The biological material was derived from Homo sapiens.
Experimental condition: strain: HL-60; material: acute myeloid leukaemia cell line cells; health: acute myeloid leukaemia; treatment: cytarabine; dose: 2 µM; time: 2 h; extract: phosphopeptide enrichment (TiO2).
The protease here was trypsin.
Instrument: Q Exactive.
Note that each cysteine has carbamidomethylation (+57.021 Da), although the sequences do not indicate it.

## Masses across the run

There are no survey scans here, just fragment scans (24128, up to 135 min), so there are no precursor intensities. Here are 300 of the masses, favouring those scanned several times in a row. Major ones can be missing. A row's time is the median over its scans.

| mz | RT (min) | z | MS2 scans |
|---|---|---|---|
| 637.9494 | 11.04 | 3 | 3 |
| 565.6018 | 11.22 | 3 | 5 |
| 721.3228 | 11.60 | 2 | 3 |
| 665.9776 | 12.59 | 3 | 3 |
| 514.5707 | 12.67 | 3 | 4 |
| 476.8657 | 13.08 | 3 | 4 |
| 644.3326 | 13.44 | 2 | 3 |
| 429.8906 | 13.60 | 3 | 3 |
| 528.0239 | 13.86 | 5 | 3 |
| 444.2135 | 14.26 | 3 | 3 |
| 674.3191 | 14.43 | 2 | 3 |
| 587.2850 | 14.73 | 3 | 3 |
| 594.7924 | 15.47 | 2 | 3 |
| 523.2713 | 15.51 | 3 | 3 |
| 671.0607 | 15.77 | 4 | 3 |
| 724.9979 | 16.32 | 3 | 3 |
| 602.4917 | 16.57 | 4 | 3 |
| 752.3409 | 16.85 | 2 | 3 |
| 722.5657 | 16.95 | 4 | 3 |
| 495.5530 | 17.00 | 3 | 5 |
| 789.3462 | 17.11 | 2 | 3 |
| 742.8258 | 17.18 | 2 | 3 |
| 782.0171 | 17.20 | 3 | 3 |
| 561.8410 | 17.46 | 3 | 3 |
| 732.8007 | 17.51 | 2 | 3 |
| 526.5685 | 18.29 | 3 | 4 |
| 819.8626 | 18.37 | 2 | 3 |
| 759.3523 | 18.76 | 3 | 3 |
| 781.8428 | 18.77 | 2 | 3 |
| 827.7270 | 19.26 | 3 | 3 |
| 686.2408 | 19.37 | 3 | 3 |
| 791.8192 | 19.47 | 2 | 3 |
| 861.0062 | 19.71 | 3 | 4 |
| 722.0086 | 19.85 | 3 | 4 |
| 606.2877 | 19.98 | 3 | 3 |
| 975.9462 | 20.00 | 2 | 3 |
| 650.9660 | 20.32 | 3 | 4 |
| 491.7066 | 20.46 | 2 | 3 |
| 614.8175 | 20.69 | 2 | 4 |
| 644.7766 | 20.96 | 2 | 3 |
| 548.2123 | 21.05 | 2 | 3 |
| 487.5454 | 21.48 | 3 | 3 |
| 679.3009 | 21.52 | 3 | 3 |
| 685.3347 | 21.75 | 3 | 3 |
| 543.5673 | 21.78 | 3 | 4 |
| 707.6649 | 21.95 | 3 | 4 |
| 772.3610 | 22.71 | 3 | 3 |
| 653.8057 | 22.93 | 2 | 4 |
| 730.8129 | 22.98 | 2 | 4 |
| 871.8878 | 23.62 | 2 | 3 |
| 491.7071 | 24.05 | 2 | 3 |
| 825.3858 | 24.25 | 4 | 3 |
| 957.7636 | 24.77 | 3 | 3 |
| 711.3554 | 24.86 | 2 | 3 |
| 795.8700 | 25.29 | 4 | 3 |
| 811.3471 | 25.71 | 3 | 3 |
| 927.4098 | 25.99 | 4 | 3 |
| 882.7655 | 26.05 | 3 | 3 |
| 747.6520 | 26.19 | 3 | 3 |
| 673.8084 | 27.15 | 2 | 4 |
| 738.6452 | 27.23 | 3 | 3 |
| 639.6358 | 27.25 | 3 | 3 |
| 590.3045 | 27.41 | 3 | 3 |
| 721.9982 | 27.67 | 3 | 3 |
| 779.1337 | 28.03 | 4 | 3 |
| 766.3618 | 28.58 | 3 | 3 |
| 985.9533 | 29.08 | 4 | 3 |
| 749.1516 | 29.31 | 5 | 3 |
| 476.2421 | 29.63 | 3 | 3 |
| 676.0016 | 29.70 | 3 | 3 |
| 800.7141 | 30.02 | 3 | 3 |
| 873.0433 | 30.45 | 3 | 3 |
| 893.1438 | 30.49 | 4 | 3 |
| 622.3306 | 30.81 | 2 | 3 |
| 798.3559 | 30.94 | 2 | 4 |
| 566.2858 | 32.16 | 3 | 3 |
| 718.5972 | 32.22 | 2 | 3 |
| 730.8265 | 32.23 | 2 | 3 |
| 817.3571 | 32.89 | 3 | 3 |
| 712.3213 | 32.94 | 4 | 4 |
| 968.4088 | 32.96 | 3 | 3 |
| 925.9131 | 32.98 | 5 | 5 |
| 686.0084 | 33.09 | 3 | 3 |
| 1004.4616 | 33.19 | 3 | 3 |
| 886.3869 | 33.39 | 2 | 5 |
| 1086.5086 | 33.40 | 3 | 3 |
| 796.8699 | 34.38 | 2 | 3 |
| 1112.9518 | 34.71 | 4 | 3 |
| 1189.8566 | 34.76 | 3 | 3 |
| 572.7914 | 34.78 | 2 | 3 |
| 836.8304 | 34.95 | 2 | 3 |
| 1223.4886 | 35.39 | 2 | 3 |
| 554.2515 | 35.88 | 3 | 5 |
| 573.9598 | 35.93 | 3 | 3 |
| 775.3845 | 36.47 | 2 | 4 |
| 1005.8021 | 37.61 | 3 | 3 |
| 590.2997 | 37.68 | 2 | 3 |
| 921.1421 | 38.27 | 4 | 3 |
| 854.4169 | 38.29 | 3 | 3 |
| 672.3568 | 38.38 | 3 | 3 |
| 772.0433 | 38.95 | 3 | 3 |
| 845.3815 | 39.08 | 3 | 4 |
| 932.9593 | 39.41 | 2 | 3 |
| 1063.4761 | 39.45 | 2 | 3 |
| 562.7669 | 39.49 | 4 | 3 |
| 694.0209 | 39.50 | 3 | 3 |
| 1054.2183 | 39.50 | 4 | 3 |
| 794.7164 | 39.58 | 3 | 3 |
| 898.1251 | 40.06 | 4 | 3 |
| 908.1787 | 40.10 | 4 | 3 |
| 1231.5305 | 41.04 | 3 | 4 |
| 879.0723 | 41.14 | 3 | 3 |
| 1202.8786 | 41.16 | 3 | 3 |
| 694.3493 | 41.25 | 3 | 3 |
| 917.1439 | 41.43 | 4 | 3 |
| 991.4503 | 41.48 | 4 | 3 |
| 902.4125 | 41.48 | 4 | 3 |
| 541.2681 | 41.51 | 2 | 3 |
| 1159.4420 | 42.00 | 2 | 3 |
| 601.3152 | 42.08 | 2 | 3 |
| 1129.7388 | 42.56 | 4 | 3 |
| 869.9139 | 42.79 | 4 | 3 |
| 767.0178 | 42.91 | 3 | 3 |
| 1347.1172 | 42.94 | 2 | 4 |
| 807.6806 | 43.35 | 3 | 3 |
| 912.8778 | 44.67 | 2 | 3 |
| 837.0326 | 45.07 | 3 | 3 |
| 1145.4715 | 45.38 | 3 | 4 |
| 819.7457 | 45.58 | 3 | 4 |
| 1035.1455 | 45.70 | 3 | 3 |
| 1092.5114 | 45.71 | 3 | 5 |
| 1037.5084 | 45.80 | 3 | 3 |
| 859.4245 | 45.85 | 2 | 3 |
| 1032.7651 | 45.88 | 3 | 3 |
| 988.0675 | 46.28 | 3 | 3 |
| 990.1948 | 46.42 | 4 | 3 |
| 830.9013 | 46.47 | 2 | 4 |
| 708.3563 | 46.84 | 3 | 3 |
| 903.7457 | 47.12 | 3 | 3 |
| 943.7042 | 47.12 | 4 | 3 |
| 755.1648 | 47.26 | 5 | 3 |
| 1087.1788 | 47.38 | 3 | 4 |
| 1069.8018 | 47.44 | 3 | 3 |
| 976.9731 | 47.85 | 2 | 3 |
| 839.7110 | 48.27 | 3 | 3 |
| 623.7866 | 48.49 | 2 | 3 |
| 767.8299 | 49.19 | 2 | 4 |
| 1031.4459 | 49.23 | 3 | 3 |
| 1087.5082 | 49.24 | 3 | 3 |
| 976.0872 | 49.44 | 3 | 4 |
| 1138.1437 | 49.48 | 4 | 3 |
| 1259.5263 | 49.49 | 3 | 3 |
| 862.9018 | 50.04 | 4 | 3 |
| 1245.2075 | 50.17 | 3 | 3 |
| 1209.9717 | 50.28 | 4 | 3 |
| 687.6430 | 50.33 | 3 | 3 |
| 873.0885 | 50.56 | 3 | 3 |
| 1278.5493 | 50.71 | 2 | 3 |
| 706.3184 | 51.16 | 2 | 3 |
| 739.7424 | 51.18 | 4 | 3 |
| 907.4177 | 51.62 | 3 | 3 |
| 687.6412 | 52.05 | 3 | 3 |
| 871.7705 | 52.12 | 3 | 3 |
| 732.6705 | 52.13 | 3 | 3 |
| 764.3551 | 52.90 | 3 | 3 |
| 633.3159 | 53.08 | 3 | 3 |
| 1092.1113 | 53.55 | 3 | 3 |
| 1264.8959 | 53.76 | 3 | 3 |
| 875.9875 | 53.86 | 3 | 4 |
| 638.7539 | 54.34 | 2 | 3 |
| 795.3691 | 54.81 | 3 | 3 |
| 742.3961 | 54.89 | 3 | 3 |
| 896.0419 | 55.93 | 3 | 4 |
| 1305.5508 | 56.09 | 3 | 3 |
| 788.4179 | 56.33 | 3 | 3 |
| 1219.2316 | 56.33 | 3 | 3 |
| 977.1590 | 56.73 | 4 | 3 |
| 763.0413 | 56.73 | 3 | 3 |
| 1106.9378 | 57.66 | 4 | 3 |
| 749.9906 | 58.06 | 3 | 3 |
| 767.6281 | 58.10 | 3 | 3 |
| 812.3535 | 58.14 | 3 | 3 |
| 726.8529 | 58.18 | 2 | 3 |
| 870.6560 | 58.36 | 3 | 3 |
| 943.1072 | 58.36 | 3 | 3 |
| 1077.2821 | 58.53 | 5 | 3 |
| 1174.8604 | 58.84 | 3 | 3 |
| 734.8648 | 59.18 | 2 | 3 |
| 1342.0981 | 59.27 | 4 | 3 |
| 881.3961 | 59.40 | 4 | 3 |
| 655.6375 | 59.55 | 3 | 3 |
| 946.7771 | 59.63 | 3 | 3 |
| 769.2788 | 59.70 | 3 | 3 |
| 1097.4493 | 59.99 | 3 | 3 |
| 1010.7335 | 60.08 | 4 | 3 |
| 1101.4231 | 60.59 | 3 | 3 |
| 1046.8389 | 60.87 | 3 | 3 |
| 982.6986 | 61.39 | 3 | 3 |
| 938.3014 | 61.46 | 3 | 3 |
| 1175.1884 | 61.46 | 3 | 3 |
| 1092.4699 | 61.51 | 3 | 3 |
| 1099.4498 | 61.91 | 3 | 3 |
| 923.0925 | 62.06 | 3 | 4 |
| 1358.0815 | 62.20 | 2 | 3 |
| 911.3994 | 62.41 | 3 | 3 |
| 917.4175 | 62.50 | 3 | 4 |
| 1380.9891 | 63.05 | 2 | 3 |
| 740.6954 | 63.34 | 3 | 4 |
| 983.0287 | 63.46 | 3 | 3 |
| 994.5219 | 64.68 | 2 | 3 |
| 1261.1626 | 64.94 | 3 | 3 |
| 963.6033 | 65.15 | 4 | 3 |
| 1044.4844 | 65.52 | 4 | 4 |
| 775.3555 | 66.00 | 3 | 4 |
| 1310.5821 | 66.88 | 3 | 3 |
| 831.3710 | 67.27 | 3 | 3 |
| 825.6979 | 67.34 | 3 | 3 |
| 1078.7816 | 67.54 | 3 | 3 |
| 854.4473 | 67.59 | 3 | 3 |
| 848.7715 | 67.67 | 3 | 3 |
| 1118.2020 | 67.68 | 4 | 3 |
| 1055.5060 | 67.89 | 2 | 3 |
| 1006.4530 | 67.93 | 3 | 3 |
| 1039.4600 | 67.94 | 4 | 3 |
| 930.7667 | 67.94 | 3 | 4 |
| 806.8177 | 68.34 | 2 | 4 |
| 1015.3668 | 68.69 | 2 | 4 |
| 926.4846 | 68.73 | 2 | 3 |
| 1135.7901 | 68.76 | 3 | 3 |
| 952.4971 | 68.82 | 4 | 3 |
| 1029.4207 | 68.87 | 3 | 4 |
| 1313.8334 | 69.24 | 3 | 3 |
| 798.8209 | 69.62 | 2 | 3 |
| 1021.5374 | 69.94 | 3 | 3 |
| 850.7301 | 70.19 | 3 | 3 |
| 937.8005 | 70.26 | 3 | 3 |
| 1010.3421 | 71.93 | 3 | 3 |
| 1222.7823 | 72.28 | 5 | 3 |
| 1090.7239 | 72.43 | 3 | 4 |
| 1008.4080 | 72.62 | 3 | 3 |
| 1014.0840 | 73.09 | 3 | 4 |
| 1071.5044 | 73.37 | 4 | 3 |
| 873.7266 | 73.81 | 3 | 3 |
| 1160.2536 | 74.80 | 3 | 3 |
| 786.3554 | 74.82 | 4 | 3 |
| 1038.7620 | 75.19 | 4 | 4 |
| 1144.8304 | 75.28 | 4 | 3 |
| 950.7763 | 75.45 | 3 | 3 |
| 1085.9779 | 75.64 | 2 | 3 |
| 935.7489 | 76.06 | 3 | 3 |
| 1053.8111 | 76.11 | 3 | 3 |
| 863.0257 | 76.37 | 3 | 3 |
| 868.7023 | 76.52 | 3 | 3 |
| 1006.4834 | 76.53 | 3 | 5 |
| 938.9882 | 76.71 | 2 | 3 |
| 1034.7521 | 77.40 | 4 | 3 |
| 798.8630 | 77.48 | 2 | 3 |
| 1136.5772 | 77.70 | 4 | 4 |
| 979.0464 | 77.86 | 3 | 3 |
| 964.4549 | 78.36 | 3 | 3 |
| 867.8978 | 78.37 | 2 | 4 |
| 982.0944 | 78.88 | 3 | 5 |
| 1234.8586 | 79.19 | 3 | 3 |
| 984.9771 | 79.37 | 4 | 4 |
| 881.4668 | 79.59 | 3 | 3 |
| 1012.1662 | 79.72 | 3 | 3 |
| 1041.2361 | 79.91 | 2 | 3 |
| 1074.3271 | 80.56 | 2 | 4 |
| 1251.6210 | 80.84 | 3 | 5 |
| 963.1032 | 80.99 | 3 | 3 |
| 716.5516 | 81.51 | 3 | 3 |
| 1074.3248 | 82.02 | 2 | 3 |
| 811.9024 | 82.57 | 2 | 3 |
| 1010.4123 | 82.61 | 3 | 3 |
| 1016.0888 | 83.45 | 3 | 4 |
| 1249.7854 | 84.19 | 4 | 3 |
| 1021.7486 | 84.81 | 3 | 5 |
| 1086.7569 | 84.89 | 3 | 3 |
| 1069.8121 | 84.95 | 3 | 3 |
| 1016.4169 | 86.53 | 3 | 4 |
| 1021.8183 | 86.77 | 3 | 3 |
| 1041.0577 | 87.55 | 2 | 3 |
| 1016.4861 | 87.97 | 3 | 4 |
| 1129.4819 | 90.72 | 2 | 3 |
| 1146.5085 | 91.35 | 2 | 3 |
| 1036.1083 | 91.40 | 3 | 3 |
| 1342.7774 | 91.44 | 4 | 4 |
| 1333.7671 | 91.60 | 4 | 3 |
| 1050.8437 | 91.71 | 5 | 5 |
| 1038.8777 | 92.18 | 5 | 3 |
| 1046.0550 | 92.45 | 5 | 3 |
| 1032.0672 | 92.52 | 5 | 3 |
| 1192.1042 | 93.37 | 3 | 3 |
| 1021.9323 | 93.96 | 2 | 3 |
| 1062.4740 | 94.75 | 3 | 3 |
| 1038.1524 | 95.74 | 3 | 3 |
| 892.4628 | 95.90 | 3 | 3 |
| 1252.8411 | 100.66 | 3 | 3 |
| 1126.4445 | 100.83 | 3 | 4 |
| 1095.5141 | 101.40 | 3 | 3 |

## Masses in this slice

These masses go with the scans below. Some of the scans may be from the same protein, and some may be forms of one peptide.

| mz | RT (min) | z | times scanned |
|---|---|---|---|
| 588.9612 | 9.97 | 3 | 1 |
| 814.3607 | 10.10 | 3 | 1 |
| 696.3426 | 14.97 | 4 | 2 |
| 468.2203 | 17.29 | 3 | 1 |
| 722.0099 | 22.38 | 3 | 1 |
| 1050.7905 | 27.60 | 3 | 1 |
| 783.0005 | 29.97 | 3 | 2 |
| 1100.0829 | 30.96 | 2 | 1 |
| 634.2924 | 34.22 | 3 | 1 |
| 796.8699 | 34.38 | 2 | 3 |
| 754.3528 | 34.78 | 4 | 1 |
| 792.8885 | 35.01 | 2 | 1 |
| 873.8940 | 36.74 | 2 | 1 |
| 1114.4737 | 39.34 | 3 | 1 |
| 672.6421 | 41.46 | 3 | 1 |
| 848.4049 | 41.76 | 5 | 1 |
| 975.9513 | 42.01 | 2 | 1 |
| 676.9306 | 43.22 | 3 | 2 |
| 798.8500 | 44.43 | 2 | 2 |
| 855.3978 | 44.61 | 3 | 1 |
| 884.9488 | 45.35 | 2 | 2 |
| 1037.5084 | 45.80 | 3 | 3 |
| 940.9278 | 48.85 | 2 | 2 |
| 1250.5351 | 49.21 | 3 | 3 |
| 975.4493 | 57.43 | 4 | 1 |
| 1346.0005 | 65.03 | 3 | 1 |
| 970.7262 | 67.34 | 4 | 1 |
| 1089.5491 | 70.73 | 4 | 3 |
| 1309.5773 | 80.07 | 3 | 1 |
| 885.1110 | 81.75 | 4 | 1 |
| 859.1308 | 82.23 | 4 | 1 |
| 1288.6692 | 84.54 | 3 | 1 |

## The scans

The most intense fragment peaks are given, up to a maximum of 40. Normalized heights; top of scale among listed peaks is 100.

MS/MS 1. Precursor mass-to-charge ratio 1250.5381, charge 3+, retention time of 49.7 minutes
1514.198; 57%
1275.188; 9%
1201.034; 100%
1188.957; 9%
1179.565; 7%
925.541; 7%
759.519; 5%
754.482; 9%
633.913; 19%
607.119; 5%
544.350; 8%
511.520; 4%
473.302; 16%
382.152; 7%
Peak identities:
473.302	y4
544.350	y5
754.482	y7
925.541	y9
1514.198	y28-H3PO4++
Ranked matches: {"YM(+15.99)AENPTAGVVQEEEEDNLEYDS(+79.97)DGNPIAPTKK": "toss-up, 40%", "YM(+15.99)AENPT(+79.97)AGVVQEEEEDNLEYDSDGNPIAPTKK": "long shot, 15%"}
Too few site-determining ions to place the modification firmly.
Protein: ATP-dependent RNA helicase DDX42 (DDX42, Q86XP3), if the peptide is right

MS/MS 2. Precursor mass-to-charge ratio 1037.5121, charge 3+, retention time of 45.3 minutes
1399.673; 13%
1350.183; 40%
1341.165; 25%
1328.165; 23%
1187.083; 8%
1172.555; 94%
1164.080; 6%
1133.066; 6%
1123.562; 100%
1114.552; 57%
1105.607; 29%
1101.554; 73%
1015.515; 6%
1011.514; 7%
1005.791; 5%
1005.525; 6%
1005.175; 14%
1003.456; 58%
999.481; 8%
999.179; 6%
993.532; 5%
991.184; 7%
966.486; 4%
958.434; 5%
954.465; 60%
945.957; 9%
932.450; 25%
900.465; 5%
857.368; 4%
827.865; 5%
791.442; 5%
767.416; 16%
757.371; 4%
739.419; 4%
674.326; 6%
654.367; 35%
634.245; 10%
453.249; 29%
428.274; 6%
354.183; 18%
Peak identities:
428.274	y3
654.367	y5
1003.456	y18++
1172.555	y21++
767.416	b7
1105.607	b10
954.465	y18-H3PO4++
1123.562	y21-H3PO4++
739.419	a7
453.249	internal PQGAV
Ranked matches: {"KWPQGAVPQLPPSAPATSEMTTT(+79.97)PERPR": "long shot, 30%", "KWPQGAVPQLPPSAPATS(+79.97)EMTTTPERPR": "long shot, 10%", "KWPQGAVPQLPPS(+79.97)APATSEMTTTPERPR": "long shot, 5%", "KWPQGAVPQLPPSAPATSEMT(+79.97)TTPERPR": "long shot, 5%"}
Too few site-determining ions to place the modification firmly.
Protein: Multifunctional protein CAD (CAD, P27708), if the peptide is right

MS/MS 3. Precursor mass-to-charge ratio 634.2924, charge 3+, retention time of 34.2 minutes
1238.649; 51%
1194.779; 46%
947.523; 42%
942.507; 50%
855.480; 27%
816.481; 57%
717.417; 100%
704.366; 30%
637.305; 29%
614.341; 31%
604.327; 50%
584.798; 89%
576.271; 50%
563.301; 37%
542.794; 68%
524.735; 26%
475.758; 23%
Peak identities:
604.327	y5
717.417	y6
816.481	y7
947.523	y8
542.794	y9++
1238.649	y11
Ranked matches: {"IS(+79.97)SKS(+79.97)PGHMVILDQTK": "toss-up, 40%", "ISS(+79.97)KS(+79.97)PGHMVILDQTK": "toss-up, 40%", "IS(+79.97)S(+79.97)KSPGHMVILDQTK": "long shot, 10%"}
Too few site-determining ions to place the modification firmly.
Protein: SAFB-like transcription modulator (SLTM, Q9NWH9)

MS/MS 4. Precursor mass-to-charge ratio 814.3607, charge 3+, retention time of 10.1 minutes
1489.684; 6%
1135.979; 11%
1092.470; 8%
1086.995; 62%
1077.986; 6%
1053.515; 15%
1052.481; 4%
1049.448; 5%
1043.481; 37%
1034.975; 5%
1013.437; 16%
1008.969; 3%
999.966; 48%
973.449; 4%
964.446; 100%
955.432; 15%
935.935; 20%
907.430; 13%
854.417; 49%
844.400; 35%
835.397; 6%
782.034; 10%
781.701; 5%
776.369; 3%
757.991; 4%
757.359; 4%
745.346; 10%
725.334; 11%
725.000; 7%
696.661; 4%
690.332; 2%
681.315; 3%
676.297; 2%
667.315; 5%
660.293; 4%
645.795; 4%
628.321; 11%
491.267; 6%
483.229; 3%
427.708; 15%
Peak identities:
491.267	y5
628.321	y6
757.359	y7
854.417	y8
427.708	y8++
1053.515	y10
844.400	y15++
1013.437	y19++
1092.470	y21++
1135.979	y22++
483.229	y9-NH3++
835.397	y15-H2O++
907.430	y17-H3PO4++
935.935	y18-H3PO4++
999.966	y20-H3PO4++
1043.481	y21-H3PO4++
1086.995	y22-H3PO4++
645.795	b14-H3PO4++
681.315	b15-H3PO4++
1489.684	b16-H3PO4
745.346	b16-H3PO4++
781.701	precursor-H3PO4+++
782.034	precursor-H3PO4+++ isotope
Ranked matches: {"GLSSAGGGS(+79.97)PHREDAQPEHSASAR": "near certain, 99%"}
Protein: Transcription factor IIIB 90 kDa subunit (BRF1, Q92994)

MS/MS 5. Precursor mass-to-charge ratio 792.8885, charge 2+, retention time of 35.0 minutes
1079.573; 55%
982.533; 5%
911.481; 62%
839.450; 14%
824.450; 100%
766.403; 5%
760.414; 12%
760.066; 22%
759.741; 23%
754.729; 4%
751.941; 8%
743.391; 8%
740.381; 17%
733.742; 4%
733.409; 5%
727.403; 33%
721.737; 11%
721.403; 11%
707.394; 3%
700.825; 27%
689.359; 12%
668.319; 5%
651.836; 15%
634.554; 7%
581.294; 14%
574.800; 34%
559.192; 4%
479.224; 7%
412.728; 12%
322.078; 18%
Peak identities:
727.403	y7
824.450	y8
412.728	y8++
911.481	y9
1079.573	y11
700.825	y14++
574.800	y12-H3PO4++
651.836	y14-H3PO4++
322.078	internal PGS(+79.97)
581.294	internal PPGSLE
Ranked matches: {"LAPGS(+79.97)PASPPGSLEPK": "very likely, 90%"}
Protein: Bromodomain-containing protein 2 (BRD2, P25440)

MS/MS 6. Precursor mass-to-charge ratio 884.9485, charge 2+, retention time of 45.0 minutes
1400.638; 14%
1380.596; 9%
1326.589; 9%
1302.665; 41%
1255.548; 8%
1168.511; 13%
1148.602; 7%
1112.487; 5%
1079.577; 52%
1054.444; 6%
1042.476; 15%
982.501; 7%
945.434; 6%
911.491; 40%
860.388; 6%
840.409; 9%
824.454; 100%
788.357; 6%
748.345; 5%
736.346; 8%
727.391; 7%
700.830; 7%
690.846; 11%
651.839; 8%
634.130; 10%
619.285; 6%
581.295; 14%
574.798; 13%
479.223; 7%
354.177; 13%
Compared with scan 5, the neutral mass is about 184.12 Da heavier. Shared peaks include that scan's y7, y8, y9, y11 and y14++.
Peak identities:
727.391	y7
824.454	y8
911.491	y9
982.501	y10
1079.577	y11
1400.638	y14
700.830	y14++
736.346	y15++
945.434	b10
1148.602	y12-H3PO4
574.798	y12-H3PO4++
1302.665	y14-H3PO4
651.839	y14-H3PO4++
840.409	b9-H2O
581.295	internal PPGSLE
Ranked matches: {"AILAPGS(+79.97)PASPPGSLEPK": "very likely, 90%"}
Protein: Bromodomain-containing protein 2 (BRD2, P25440)

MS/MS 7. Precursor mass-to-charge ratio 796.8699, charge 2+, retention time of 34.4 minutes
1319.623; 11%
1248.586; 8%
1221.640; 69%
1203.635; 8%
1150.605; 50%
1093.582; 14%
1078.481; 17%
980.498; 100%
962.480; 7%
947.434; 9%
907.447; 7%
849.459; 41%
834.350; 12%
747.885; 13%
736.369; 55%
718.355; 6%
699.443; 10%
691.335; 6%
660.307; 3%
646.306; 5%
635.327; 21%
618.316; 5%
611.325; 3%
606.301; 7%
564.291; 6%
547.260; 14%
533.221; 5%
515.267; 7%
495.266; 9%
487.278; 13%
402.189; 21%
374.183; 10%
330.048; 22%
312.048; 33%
Peak identities:
495.266	y4
834.350	y7
947.434	y8
1078.481	y9
1248.586	y11
1319.623	y12
660.307	y12++
515.267	b5
646.306	b6
564.291	y5-H3PO4
635.327	y6-H3PO4
736.369	y7-H3PO4
849.459	y8-H3PO4
980.498	y9-H3PO4
1093.582	y10-H3PO4
1150.605	y11-H3PO4
1221.640	y12-H3PO4
611.325	y12-H3PO4++
691.335	y13-H3PO4++
747.885	precursor-H3PO4++
Ranked matches: {"LCAGIMITAS(+79.97)HNPK": "very likely, 95%"}
Protein: Phosphopentomutase (PGM2, Q96G03)

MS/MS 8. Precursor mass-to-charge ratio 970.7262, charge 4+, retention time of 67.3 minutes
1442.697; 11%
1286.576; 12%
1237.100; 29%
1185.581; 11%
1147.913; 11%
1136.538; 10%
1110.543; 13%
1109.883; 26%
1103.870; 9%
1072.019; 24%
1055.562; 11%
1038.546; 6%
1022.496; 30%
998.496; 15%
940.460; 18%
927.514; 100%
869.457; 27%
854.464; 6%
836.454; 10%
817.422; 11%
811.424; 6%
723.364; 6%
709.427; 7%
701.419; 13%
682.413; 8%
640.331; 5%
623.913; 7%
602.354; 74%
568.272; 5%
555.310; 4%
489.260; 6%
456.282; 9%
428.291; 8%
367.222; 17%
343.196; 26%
Peak identities:
602.354	y6
701.419	y7
927.514	y9
1055.562	y10
343.196	b4
456.282	b5
709.427	b8
1038.546	y10-NH3
1022.496	y18-H3PO4++
1072.019	y19-H3PO4++
1136.538	y20-H3PO4++
1237.100	y22-H3PO4++
Ranked matches: {"ASAILPGVLGSETLSNEVFQES(+79.97)EEEKQPEVPSSLAK": "very likely, 85%"}
Protein: Protein Niban 1 (NIBAN1, Q9BZQ8)

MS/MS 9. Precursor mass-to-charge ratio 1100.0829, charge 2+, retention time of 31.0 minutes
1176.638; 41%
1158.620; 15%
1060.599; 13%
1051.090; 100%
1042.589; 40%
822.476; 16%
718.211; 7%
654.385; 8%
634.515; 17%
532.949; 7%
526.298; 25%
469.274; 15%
Peak identities:
469.274	y4
526.298	y5
654.385	y6
822.476	y8
1176.638	y12-H3PO4
1051.090	precursor-H3PO4++
Ranked matches: {"SLGNILQAKPTSS(+79.97)PAKGPPQK": "toss-up, 60%", "SLGNILQAKPTS(+79.97)SPAKGPPQK": "long shot, 15%", "SLGNILQAKPT(+79.97)SSPAKGPPQK": "long shot, 10%"}
Too few site-determining ions to place the modification firmly.
Protein: Treacle protein (TCOF1, Q13428)

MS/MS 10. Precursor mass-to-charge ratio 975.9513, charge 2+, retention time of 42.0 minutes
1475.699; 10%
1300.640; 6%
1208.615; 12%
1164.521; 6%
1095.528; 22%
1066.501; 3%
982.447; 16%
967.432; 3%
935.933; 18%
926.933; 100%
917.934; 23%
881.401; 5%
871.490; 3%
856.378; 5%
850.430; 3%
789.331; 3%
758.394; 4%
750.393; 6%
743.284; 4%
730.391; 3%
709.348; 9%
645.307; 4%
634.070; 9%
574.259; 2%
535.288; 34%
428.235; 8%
Peak identities:
535.288	y5
709.348	y7
881.401	y9
982.447	y10
1095.528	y11
1208.615	y12
743.284	b7
856.378	b8
645.307	b7-H3PO4
758.394	b8-H3PO4
871.490	b9-H3PO4
967.432	precursor-NH3++
Ranked matches: {"HGS(+79.97)GPNIILTGDSSPGFSK": "very likely, 90%"}
Protein: CREB-regulated transcription coactivator 2 (CRTC2, Q53ET0)

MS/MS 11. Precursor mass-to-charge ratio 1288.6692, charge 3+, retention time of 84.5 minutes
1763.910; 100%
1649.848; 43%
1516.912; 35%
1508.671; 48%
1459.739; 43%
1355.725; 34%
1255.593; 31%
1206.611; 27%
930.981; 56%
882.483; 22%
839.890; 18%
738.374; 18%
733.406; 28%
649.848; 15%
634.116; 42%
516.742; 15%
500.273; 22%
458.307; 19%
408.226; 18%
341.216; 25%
Peak identities:
733.406	y7
1355.725	y13
1763.910	y16
930.981	y17++
500.273	b5
408.226	internal PPAAA
Ranked matches: {"ESGLLPVGGQ(+0.98)EPPAAATSLLLPIQS(+79.97)PEPSVITSSPLTK as its M+1 isotope": "long shot, 35%", "ESGLLPVGGQEPPAAATSLLLPIQS(+79.97)PEPSVITSSPLTK as its M+2 isotope": "long shot, 15%", "QQALLLEQQRIHQLRNYQASM(+15.99)EAAGIPVSFGGHR as its M+1 isotope": "long shot, 10%"}
Protein: mRNA-decapping enzyme 1B (DCP1B, Q8IZD4), if the peptide is right

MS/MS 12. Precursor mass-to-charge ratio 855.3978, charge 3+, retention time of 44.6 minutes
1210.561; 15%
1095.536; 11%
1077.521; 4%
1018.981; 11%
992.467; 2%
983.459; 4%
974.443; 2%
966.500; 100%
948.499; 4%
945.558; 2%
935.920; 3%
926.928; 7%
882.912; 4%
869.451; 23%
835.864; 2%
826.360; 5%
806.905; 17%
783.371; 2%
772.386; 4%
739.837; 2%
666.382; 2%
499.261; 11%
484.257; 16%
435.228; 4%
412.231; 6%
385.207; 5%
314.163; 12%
Peak identities:
412.231	y4
499.261	y5
772.386	y8
869.451	y9
435.228	y9++
966.500	y10
1095.536	y11
1210.561	y12
948.499	y10-H2O
1077.521	y11-H2O
835.864	y17-NH3++
666.382	b7-H3PO4
385.207	internal AELA
Ranked matches: {"VAELALS(+79.97)LSSTSDDEPPSSVSHGAK": "long shot, 20%", "VAELALSLS(+79.97)STSDDEPPSSVSHGAK": "long shot, 20%", "VAELALSLSS(+79.97)TSDDEPPSSVSHGAK": "long shot, 20%", "VAELALSLSST(+79.97)SDDEPPSSVSHGAK": "long shot, 10%"}
Too few site-determining ions to place the modification firmly.
Protein: Cap-specific mRNA (nucleoside-2'-O-)-methyltransferase 1 (CMTR1, Q8N1G2), if the peptide is right

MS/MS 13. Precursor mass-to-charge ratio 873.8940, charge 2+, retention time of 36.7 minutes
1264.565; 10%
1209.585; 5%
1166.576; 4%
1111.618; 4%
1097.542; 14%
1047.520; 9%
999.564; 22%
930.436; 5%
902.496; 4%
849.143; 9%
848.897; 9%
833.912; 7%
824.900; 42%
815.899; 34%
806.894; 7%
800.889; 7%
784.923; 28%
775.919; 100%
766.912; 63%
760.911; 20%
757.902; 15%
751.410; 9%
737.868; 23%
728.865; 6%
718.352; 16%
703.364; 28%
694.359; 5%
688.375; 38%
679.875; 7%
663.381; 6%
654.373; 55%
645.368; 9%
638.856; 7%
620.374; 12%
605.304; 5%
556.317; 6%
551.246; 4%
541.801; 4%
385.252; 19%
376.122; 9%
Peak identities:
385.252	y3
1209.585	y10
605.304	y10++
703.364	y12++
1111.618	y10-H3PO4
556.317	y10-H3PO4++
654.373	y12-H3PO4++
694.359	y12-H2O++
737.868	y13-H3PO4++
1097.542	b11-H3PO4
1264.565	b12-H3PO4
824.900	precursor-H3PO4++
Ranked matches: {"SSS(+79.97)PVTELASRS(+79.97)PIR": "likely, 80%", "SSS(+79.97)PVTELAS(+79.97)RSPIR": "long shot, 5%"}
Too few site-determining ions to place the modification firmly.
Protein: Serine/arginine repetitive matrix protein 2 (SRRM2, Q9UQ35)

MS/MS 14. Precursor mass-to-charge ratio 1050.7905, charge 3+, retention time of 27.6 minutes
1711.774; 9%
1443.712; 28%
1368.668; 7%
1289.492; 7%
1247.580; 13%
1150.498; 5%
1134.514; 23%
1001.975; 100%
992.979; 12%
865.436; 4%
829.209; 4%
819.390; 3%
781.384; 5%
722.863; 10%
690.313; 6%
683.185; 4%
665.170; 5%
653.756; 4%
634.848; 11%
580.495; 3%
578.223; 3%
Peak identities:
690.313	y6
1134.514	y11
1247.580	y12
1443.712	y14
683.185	b6
665.170	b6-H2O
Ranked matches: {"SHM(+15.99)SGS(+79.97)PGPGGSNTAPSTPVIGGSDKPGMEEK as its M+1 isotope": "long shot, 30%", "SHM(+15.99)S(+79.97)GSPGPGGSNTAPSTPVIGGSDKPGMEEK as its M+1 isotope": "long shot, 15%", "S(+79.97)HM(+15.99)SGSPGPGGSNTAPSTPVIGGSDKPGMEEK as its M+1 isotope": "long shot, 5%"}
Too few site-determining ions to place the modification firmly.
Protein: Extended synaptotagmin-2 (ESYT2, A0FGR8), if the peptide is right

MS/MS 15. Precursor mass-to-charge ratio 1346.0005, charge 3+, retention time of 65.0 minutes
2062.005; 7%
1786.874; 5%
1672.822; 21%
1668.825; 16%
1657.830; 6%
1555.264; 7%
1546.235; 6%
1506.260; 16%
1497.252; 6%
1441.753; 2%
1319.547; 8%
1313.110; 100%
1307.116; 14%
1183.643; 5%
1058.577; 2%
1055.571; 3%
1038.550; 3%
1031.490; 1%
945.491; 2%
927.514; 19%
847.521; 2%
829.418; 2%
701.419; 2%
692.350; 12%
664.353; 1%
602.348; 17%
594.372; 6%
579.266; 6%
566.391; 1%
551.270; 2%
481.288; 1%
Relative to scan 8, the neutral mass is about 156.10 Da heavier. Shared peaks include scan 8's y6, y7, y9 and y10.
Peak identities:
602.348	y6
701.419	y7
927.514	y9
1055.571	y10
1441.753	y13
1657.830	y15
829.418	y15++
1786.874	y16
2062.005	y18
1672.822	y31++
579.266	b5
692.350	b6
945.491	b9
1058.577	b10
1038.550	y10-NH3
481.288	b5-H3PO4
594.372	b6-H3PO4
847.521	b9-H3PO4
1506.260	b28-H3PO4++
1668.825	b31-H3PO4++
551.270	a5
664.353	a6
Ranked matches: {"RAS(+79.97)AILPGVLGSETLSNEVFQESEEEKQPEVPSSLAK": "very likely, 90%"}
Protein: Protein Niban 1 (NIBAN1, Q9BZQ8)

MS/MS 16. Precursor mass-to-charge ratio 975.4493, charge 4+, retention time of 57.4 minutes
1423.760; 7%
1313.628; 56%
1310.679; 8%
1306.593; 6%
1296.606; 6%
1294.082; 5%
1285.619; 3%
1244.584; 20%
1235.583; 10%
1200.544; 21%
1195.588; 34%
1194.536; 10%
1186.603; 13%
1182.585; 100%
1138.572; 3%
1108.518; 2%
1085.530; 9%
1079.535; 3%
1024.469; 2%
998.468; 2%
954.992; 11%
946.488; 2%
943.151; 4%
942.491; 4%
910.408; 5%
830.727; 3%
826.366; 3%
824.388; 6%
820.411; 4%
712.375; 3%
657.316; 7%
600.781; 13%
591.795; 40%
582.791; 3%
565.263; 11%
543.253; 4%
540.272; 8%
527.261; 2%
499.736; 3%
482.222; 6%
Peak identities:
1085.530	y11
1182.585	y12
591.795	y12++
1310.679	y13
1423.760	y14
998.468	b8
499.736	b8++
1200.544	b10
600.781	b10++
1313.628	b11
657.316	b11++
582.791	y12-H2O++
954.992	y19-H3PO4++
1244.584	y24-H3PO4++
1296.606	b11-NH3
Ranked matches: {"KHNLFEDNMALPSES(+79.97)VSS(+79.97)LTDLKPPTGSNQASPAR": "long shot, 20%", "KHNLFEDNMALPSES(+79.97)VS(+79.97)SLTDLKPPTGSNQASPAR": "long shot, 20%", "KHNLFEDNMALPS(+79.97)ESVSS(+79.97)LTDLKPPTGSNQASPAR": "long shot, 15%", "KHNLFEDNMALPS(+79.97)ESVS(+79.97)SLTDLKPPTGSNQASPAR": "long shot, 15%"}
Too few site-determining ions to place the modification firmly.
Protein: Protein Niban 1 (NIBAN1, Q9BZQ8), if the peptide is right

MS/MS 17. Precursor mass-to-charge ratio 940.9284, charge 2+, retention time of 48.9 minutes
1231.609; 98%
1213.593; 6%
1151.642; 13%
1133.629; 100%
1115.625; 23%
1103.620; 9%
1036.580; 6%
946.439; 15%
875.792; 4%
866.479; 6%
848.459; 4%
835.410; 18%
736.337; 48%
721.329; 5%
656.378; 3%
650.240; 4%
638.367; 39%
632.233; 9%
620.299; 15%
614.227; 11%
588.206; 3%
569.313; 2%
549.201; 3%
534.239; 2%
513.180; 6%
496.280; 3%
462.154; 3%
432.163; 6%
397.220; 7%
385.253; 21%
Peak identities:
385.253	y3
736.337	y6
835.410	y7
1231.609	y11
549.201	b6
650.240	b7
534.239	y4-H2O
638.367	y6-H3PO4
866.479	y8-H3PO4
946.439	y8-H2O
1036.580	y10-H3PO4
1133.629	y11-H3PO4
1213.593	y11-H2O
632.233	b7-H2O
496.280	internal PGLEV
Ranked matches: {"SMGTGDTPGLEVPSS(+79.97)PLR": "likely, 80%", "SMGTGDTPGLEVPS(+79.97)SPLR": "long shot, 10%"}
Too few site-determining ions to place the modification firmly.
Protein: Zinc finger C3HC-type protein 1 (ZC3HC1, Q86WB0)

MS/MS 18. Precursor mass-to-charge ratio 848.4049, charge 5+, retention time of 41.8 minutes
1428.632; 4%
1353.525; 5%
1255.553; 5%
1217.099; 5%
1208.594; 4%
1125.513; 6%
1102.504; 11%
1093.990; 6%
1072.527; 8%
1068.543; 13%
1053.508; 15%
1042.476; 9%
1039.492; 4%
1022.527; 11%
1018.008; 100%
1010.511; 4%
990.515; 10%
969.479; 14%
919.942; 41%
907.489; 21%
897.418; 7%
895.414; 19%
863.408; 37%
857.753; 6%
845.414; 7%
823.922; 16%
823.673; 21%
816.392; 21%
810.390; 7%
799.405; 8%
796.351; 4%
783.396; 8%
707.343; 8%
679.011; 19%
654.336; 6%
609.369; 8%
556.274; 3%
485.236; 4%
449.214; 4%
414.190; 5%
Peak identities:
654.336	y6
907.489	y9
783.396	y15++
863.408	y16++
919.942	y17++
969.479	y18++
1018.008	y19++
679.011	y19+++
1068.543	y20++
895.414	b15++
1102.504	b19++
1053.508	b19-H3PO4++
1093.990	b19-NH3++
Ranked matches: {"KEDKPEGQS(+79.97)PVKAEWPSETPVLCQQCGGKPGVTFTSAK": "toss-up, 55%"}
Protein: (E3-independent) E2 ubiquitin-conjugating enzyme (UBE2O, Q9C0C9), if the peptide is right

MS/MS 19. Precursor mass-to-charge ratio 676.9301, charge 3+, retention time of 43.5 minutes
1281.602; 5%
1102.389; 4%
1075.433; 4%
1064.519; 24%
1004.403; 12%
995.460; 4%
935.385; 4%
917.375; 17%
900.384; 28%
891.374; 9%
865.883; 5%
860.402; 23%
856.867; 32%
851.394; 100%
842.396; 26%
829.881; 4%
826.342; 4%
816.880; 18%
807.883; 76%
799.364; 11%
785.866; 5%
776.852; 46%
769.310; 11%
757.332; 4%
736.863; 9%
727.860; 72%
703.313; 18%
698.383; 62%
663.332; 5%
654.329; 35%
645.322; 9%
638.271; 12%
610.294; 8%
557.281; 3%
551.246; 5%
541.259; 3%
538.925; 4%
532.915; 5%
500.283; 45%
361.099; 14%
Peak identities:
500.283	y4
698.383	y6
769.310	b6
703.313	y12-H3PO4++
776.852	y13-H3PO4++
856.867	y14-H3PO4++
900.384	y15-H3PO4++
361.099	b3-H2O
935.385	b8-H3PO4
Ranked matches: {"MSCFSRPS(+79.97)MS(+79.97)PTPLDR": "very likely, 90%"}
Protein: Serine/arginine repetitive matrix protein 2 (SRRM2, Q9UQ35)

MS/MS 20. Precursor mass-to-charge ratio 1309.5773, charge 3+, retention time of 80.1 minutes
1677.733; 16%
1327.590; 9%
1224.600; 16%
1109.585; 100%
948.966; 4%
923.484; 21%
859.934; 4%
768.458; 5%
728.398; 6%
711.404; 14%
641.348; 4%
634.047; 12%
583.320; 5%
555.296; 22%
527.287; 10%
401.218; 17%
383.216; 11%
Peak identities:
527.287	y5
768.458	y7
1109.585	y10
555.296	y10++
1224.600	y11
948.966	y17++
401.218	b3
583.320	b5-H3PO4
711.404	internal PEDLKK
Ranked matches: {"LWTLS(+79.97)ANDMEDDSMDLIDSDELLDPEDLKKPDPA": "long shot, 25%", "LWTLSANDMEDDS(+79.97)MDLIDSDELLDPEDLKKPDPA": "long shot, 20%", "LWTLSANDMEDDSMDLIDS(+79.97)DELLDPEDLKKPDPA": "long shot, 10%"}
Too few site-determining ions to place the modification firmly.
Protein: Anamorsin (CIAPIN1, Q6FI81), if the peptide is right

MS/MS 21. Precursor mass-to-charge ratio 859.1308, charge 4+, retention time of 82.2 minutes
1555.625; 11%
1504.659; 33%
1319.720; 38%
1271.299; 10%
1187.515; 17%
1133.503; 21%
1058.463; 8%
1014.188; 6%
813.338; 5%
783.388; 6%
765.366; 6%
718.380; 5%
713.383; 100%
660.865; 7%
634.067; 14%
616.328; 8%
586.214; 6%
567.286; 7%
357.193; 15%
Peak identities:
616.328	y6
713.383	y7
357.193	y7++
567.286	y10++
1133.503	b10
1504.659	b13
Ranked matches: {"IGFPETTEEELEEIAS(+79.97)ENSDCIFPSAPDVK": "long shot, 30%", "IGFPETTEEELEEIASENS(+79.97)DCIFPSAPDVK": "long shot, 25%"}
Too few site-determining ions to place the modification firmly.
Protein: Serine-threonine kinase receptor-associated protein (STRAP, Q9Y3F4), if the peptide is right

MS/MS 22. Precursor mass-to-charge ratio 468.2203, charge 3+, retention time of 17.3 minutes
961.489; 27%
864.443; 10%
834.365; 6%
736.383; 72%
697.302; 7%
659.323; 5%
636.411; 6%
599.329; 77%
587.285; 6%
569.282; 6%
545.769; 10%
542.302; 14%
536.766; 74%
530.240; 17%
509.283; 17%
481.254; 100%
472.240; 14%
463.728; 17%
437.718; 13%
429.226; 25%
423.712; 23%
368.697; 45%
Peak identities:
697.302	y6
834.365	y7
530.240	y9++
569.282	b5
429.226	y4-H3PO4
542.302	y5-H3PO4
599.329	y6-H3PO4
736.383	y7-H3PO4
368.697	y7-H3PO4++
864.443	y8-H3PO4
961.489	y9-H3PO4
481.254	y9-H3PO4++
545.769	y10-H3PO4++
Ranked matches: {"LTEPQHGLGS(+79.97)QR": "near certain, 99%"}
Protein: Stromal interaction molecule 1 (STIM1, Q13586)

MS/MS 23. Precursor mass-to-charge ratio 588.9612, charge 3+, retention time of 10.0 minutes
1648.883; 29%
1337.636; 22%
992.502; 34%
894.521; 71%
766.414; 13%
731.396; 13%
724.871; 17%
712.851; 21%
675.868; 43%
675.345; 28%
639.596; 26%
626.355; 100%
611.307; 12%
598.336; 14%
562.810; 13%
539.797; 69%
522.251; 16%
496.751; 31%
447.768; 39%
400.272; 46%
Peak identities:
400.272	y3
992.502	y8
496.751	y8++
611.307	y11++
675.345	y13++
724.871	y14++
598.336	y5-H3PO4
894.521	y8-H3PO4
447.768	y8-H3PO4++
626.355	y13-H3PO4++
675.868	y14-H3PO4++
Ranked matches: {"TSQVGAASAPAKES(+79.97)PRK": "very likely, 90%"}
Protein: Treacle protein (TCOF1, Q13428)

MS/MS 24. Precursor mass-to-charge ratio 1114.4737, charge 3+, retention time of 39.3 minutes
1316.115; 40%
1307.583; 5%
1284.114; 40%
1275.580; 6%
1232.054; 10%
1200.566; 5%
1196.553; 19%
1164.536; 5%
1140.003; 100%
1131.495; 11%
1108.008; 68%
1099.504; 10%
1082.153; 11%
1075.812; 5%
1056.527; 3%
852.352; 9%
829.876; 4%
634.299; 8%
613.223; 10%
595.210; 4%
Peak identities:
829.876	y13++
1140.003	y19++
1196.553	y20++
1232.054	y21++
1316.115	y23++
1108.008	y19-CH4SO++
1131.495	y19-NH3++
1284.114	y23-CH4SO++
1307.583	y23-NH3++
613.223	b6-H3PO4
852.352	b9-H3PO4
Ranked matches: {"(+42.01)-SQGDS(+79.97)NPAAIPHAAEDIQGDDRWM(+15.99)SQHNR": "long shot, 30%", "(+42.01)-S(+79.97)QGDSNPAAIPHAAEDIQGDDRWM(+15.99)SQHNR": "long shot, 30%"}
Too few site-determining ions to place the modification firmly.
Protein: Platelet-activating factor acetylhydrolase IB subunit alpha2 (PAFAH1B2, P68402), if the peptide is right

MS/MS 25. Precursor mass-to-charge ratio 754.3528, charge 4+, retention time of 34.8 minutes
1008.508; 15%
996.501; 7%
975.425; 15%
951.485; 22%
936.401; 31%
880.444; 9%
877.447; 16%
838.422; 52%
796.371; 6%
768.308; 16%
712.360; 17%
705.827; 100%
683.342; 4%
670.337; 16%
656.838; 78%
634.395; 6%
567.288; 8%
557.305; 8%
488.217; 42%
Peak identities:
768.308	y6
936.401	y8
712.360	b6
880.444	b8
951.485	b9
1008.508	b10
670.337	y6-H3PO4
838.422	y8-H3PO4
Ranked matches: {"ISREPEPAAGPQAEESATVSAPAPMS(+79.97)PTR": "likely, 80%", "ISREPEPAAGPQAEESATVSAPAPMSPT(+79.97)R": "long shot, 10%"}
Too few site-determining ions to place the modification firmly.
Protein: Sodium channel modifier 1 (SCNM1, Q9BWG6)

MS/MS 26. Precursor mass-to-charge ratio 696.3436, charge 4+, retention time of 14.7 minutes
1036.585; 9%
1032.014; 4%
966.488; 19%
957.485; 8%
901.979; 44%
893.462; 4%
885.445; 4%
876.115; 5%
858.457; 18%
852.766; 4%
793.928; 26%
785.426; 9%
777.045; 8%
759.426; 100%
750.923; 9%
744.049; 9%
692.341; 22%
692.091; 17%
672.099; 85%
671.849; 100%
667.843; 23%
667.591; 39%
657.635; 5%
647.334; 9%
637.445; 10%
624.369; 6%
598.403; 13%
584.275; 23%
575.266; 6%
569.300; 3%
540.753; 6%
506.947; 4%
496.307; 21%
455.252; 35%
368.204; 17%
Peak identities:
569.300	y5
1036.585	y9
759.426	y13++
368.204	b3
496.307	b4
624.369	b5
750.923	y13-NH3++
793.928	y14-H3PO4++
858.457	y15-H3PO4++
901.979	y16-H3PO4++
966.488	y17-H3PO4++
540.753	b9-H2O++
584.275	b10-H3PO4++
671.849	precursor-H3PO4++++
692.091	precursor-NH3++++
672.099	precursor-H3PO4++++ isotope
692.341	precursor-NH3++++ isotope
Ranked matches: {"RPNKQEESES(+79.97)PVERPLKENPPNK": "very likely, 85%"}
Protein: SRSF protein kinase 1 (SRPK1, Q96SB4)

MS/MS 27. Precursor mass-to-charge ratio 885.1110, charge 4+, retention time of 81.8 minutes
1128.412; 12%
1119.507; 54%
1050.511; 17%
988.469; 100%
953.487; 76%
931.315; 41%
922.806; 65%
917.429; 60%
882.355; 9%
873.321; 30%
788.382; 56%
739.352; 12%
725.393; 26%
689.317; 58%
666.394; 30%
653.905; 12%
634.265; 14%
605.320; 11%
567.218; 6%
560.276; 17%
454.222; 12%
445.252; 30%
Peak identities:
445.252	y4
560.276	y5
689.317	y6
788.382	y7
917.429	y8
988.469	y9
1119.507	y10
931.315	b15++
739.352	b6-NH3
922.806	b15-NH3++
Ranked matches: {"QQFHSKPVDS(+79.97)DS(+79.97)DDDPLEAFMAEVEDQAAR": "toss-up, 60%", "QQFHS(+79.97)KPVDS(+79.97)DSDDDPLEAFMAEVEDQAAR": "long shot, 15%", "QQFHS(+79.97)KPVDSDS(+79.97)DDDPLEAFMAEVEDQAAR": "long shot, 15%"}
Too few site-determining ions to place the modification firmly.
Protein: ATP-dependent RNA helicase DDX42 (DDX42, Q86XP3)

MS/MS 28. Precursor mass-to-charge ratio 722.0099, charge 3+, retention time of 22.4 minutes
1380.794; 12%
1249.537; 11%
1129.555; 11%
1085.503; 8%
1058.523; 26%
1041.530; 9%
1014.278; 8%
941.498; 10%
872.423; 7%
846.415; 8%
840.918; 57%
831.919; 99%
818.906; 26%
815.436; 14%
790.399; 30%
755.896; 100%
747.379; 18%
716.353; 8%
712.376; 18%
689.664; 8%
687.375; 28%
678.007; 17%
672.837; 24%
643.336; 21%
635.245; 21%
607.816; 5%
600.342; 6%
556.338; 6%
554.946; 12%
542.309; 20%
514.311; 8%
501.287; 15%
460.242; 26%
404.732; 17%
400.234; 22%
Peak identities:
556.338	y4
607.816	y10++
643.336	y11++
755.896	y13++
747.379	y13-NH3++
790.399	y14-H3PO4++
840.918	y15-H3PO4++
Ranked matches: {"QGSITS(+79.97)PQANEQSVTPQRR": "very likely, 90%"}
Protein: Serine/arginine repetitive matrix protein 2 (SRRM2, Q9UQ35)

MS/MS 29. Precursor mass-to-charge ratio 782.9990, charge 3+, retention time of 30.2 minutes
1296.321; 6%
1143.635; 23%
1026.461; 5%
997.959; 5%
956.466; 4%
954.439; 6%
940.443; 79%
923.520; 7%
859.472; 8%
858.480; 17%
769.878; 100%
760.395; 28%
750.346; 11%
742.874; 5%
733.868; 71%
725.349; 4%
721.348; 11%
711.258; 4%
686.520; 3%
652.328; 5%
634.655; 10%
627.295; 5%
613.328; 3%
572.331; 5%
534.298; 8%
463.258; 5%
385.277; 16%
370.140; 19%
Peak identities:
463.258	y4
534.298	y5
923.520	y8
721.348	y12++
769.878	y13++
940.443	y16++
997.959	y17++
1026.461	y18++
370.140	b4-H3PO4
711.258	b7-H3PO4
750.346	precursor-H3PO4+++
Ranked matches: {"S(+79.97)QGDPEDPHDEHYLLATQSK": "very likely, 90%"}
Protein: Actin-related protein 8 (ACTR8, Q9H981)

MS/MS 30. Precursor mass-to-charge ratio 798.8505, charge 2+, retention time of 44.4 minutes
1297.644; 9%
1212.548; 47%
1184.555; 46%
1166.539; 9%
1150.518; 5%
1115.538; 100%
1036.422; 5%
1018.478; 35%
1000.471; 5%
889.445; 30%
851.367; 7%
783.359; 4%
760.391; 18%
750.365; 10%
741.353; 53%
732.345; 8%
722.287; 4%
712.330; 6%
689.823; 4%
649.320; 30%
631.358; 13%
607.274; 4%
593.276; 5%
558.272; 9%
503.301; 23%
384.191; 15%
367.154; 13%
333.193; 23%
Peak identities:
333.193	y2
503.301	y4
631.358	y5
760.391	y6
889.445	y7
1018.478	y8
1115.538	y9
558.272	y9++
1000.471	y8-H2O
1184.555	y10-H3PO4
1297.644	y11-H3PO4
649.320	y11-H3PO4++
384.191	b4-H3PO4
1166.539	b11-H3PO4
Ranked matches: {"SNLS(+79.97)PEEEQGLWK": "near certain, 99%"}
Protein: Protein FAM76B (FAM76B, Q5HYJ3)

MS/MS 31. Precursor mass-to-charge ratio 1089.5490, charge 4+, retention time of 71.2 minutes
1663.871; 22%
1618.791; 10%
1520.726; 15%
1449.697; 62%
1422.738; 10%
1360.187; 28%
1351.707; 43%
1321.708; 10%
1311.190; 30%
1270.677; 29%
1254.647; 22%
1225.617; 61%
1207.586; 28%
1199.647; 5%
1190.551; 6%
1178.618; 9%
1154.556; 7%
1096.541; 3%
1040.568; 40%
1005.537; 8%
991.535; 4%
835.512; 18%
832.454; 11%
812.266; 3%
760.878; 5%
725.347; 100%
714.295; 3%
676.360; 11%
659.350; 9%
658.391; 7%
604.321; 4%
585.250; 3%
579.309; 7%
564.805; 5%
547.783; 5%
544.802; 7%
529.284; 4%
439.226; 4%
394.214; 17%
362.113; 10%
Peak identities: no assignments
Ranked matches: no reliable match

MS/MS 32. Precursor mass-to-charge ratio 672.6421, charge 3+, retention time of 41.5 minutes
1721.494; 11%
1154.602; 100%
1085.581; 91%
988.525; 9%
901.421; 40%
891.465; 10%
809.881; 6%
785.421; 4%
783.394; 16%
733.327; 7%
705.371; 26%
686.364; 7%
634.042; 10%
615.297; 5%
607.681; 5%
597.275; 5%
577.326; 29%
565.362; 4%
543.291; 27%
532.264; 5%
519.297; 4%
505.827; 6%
Peak identities:
705.371	y6
891.465	y8
988.525	y9
1085.581	y10
543.291	y10++
1154.602	y11-H3PO4
Ranked matches: {"MSMTGAGKS(+79.97)PPSVQSLAMR": "toss-up, 55%", "MS(+79.97)MTGAGKSPPSVQSLAMR": "long shot, 20%", "MSMT(+79.97)GAGKSPPSVQSLAMR": "long shot, 15%"}
Too few site-determining ions to place the modification firmly.
Protein: Histone-lysine N-methyltransferase EHMT2 (EHMT2, Q96KQ7)

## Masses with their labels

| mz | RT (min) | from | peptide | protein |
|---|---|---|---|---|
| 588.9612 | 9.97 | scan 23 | TSQVGAASAPAKES(+79.97)PRK | TCOF1 |
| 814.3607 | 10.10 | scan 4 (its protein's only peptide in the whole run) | GLSSAGGGS(+79.97)PHREDAQPEHSASAR | BRF1 (rests on one peptide) |
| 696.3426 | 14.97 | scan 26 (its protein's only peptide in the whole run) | RPNKQEESES(+79.97)PVERPLKENPPNK | SRPK1 (rests on one peptide) |
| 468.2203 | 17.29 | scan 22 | LTEPQHGLGS(+79.97)QR | STIM1 |
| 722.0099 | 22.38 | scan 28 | QGSITS(+79.97)PQANEQSVTPQRR | SRRM2 |
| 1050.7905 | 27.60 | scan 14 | SHM(+15.99)SGS(+79.97)PGPGGSNTAPSTPVIGGSDKPGMEEK as its M+1 isotope (only a guess) | ESYT2, if the peptide is right |
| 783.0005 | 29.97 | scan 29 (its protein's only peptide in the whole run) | S(+79.97)QGDPEDPHDEHYLLATQSK | ACTR8 (rests on one peptide) |
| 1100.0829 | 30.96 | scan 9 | SLGNILQAKPTSS(+79.97)PAKGPPQK (site uncertain) | TCOF1 |
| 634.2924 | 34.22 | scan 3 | IS(+79.97)SKS(+79.97)PGHMVILDQTK (site uncertain) | SLTM |
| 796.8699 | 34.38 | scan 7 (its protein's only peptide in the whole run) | LCAGIMITAS(+79.97)HNPK | PGM2 (rests on one peptide) |
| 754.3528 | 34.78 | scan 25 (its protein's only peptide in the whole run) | ISREPEPAAGPQAEESATVSAPAPMS(+79.97)PTR (site uncertain) | SCNM1 (rests on one peptide) |
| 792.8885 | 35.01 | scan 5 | LAPGS(+79.97)PASPPGSLEPK | BRD2 |
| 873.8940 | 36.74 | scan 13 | SSS(+79.97)PVTELASRS(+79.97)PIR (site uncertain) | SRRM2 |
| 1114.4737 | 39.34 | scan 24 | (+42.01)-SQGDS(+79.97)NPAAIPHAAEDIQGDDRWM(+15.99)SQHNR (only a guess) | PAFAH1B2, if the peptide is right |
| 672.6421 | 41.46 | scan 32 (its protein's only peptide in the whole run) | MSMTGAGKS(+79.97)PPSVQSLAMR (site uncertain) | EHMT2 (rests on one peptide) |
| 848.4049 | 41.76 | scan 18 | KEDKPEGQS(+79.97)PVKAEWPSETPVLCQQCGGKPGVTFTSAK (uncertain) | UBE2O, if the peptide is right |
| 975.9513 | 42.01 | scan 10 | HGS(+79.97)GPNIILTGDSSPGFSK | CRTC2 |
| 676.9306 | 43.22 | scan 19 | MSCFSRPS(+79.97)MS(+79.97)PTPLDR | SRRM2 |
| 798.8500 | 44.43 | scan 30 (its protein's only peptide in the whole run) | SNLS(+79.97)PEEEQGLWK | FAM76B (rests on one peptide) |
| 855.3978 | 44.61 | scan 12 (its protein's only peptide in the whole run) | VAELALS(+79.97)LSSTSDDEPPSSVSHGAK (only a guess) | CMTR1, if the peptide is right (rests on one peptide) |
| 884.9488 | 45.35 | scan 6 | AILAPGS(+79.97)PASPPGSLEPK | BRD2 |
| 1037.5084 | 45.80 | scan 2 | KWPQGAVPQLPPSAPATSEMTTT(+79.97)PERPR (only a guess) | CAD, if the peptide is right |
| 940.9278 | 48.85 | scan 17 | SMGTGDTPGLEVPSS(+79.97)PLR (site uncertain) | ZC3HC1 |
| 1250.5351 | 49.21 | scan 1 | YM(+15.99)AENPTAGVVQEEEEDNLEYDS(+79.97)DGNPIAPTKK (only a guess) | DDX42, if the peptide is right |
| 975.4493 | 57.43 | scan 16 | KHNLFEDNMALPSES(+79.97)VSS(+79.97)LTDLKPPTGSNQASPAR (only a guess) | NIBAN1, if the peptide is right |
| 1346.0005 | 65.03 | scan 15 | RAS(+79.97)AILPGVLGSETLSNEVFQESEEEKQPEVPSSLAK | NIBAN1 |
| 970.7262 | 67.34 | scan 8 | ASAILPGVLGSETLSNEVFQES(+79.97)EEEKQPEVPSSLAK | NIBAN1 |
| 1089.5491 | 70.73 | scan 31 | unknown | - |
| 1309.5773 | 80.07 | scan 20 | LWTLS(+79.97)ANDMEDDSMDLIDSDELLDPEDLKKPDPA (only a guess) | CIAPIN1, if the peptide is right |
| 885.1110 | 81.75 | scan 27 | QQFHSKPVDS(+79.97)DS(+79.97)DDDPLEAFMAEVEDQAAR (site uncertain) | DDX42 |
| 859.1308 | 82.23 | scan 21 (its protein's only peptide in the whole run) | IGFPETTEEELEEIAS(+79.97)ENSDCIFPSAPDVK (only a guess) | STRAP, if the peptide is right (rests on one peptide) |
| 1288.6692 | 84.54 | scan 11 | ESGLLPVGGQ(+0.98)EPPAAATSLLLPIQS(+79.97)PEPSVITSSPLTK as its M+1 isotope (only a guess) | DCP1B, if the peptide is right |

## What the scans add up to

- Scans 5 and 6: 2 peptides of Bromodomain-containing protein 2 (BRD2, P25440). These scans cover residues 292-309 of its 801 residues.
- Scans 8 and 15: 2 peptides of Protein Niban 1 (NIBAN1, Q9BZQ8). These scans cover residues 600-636 of its 928 residues. Scan 16 may belong here too.
- Scans 9 and 23: 2 peptides of Treacle protein (TCOF1, Q13428). These scans cover residues 368-384 and 571-591 of its 1488 residues.
- Scans 13, 19 and 28: 3 peptides of Serine/arginine repetitive matrix protein 2 (SRRM2, Q9UQ35). These scans cover residues 852-870, 1101-1115 and 2114-2129 of its 2752 residues.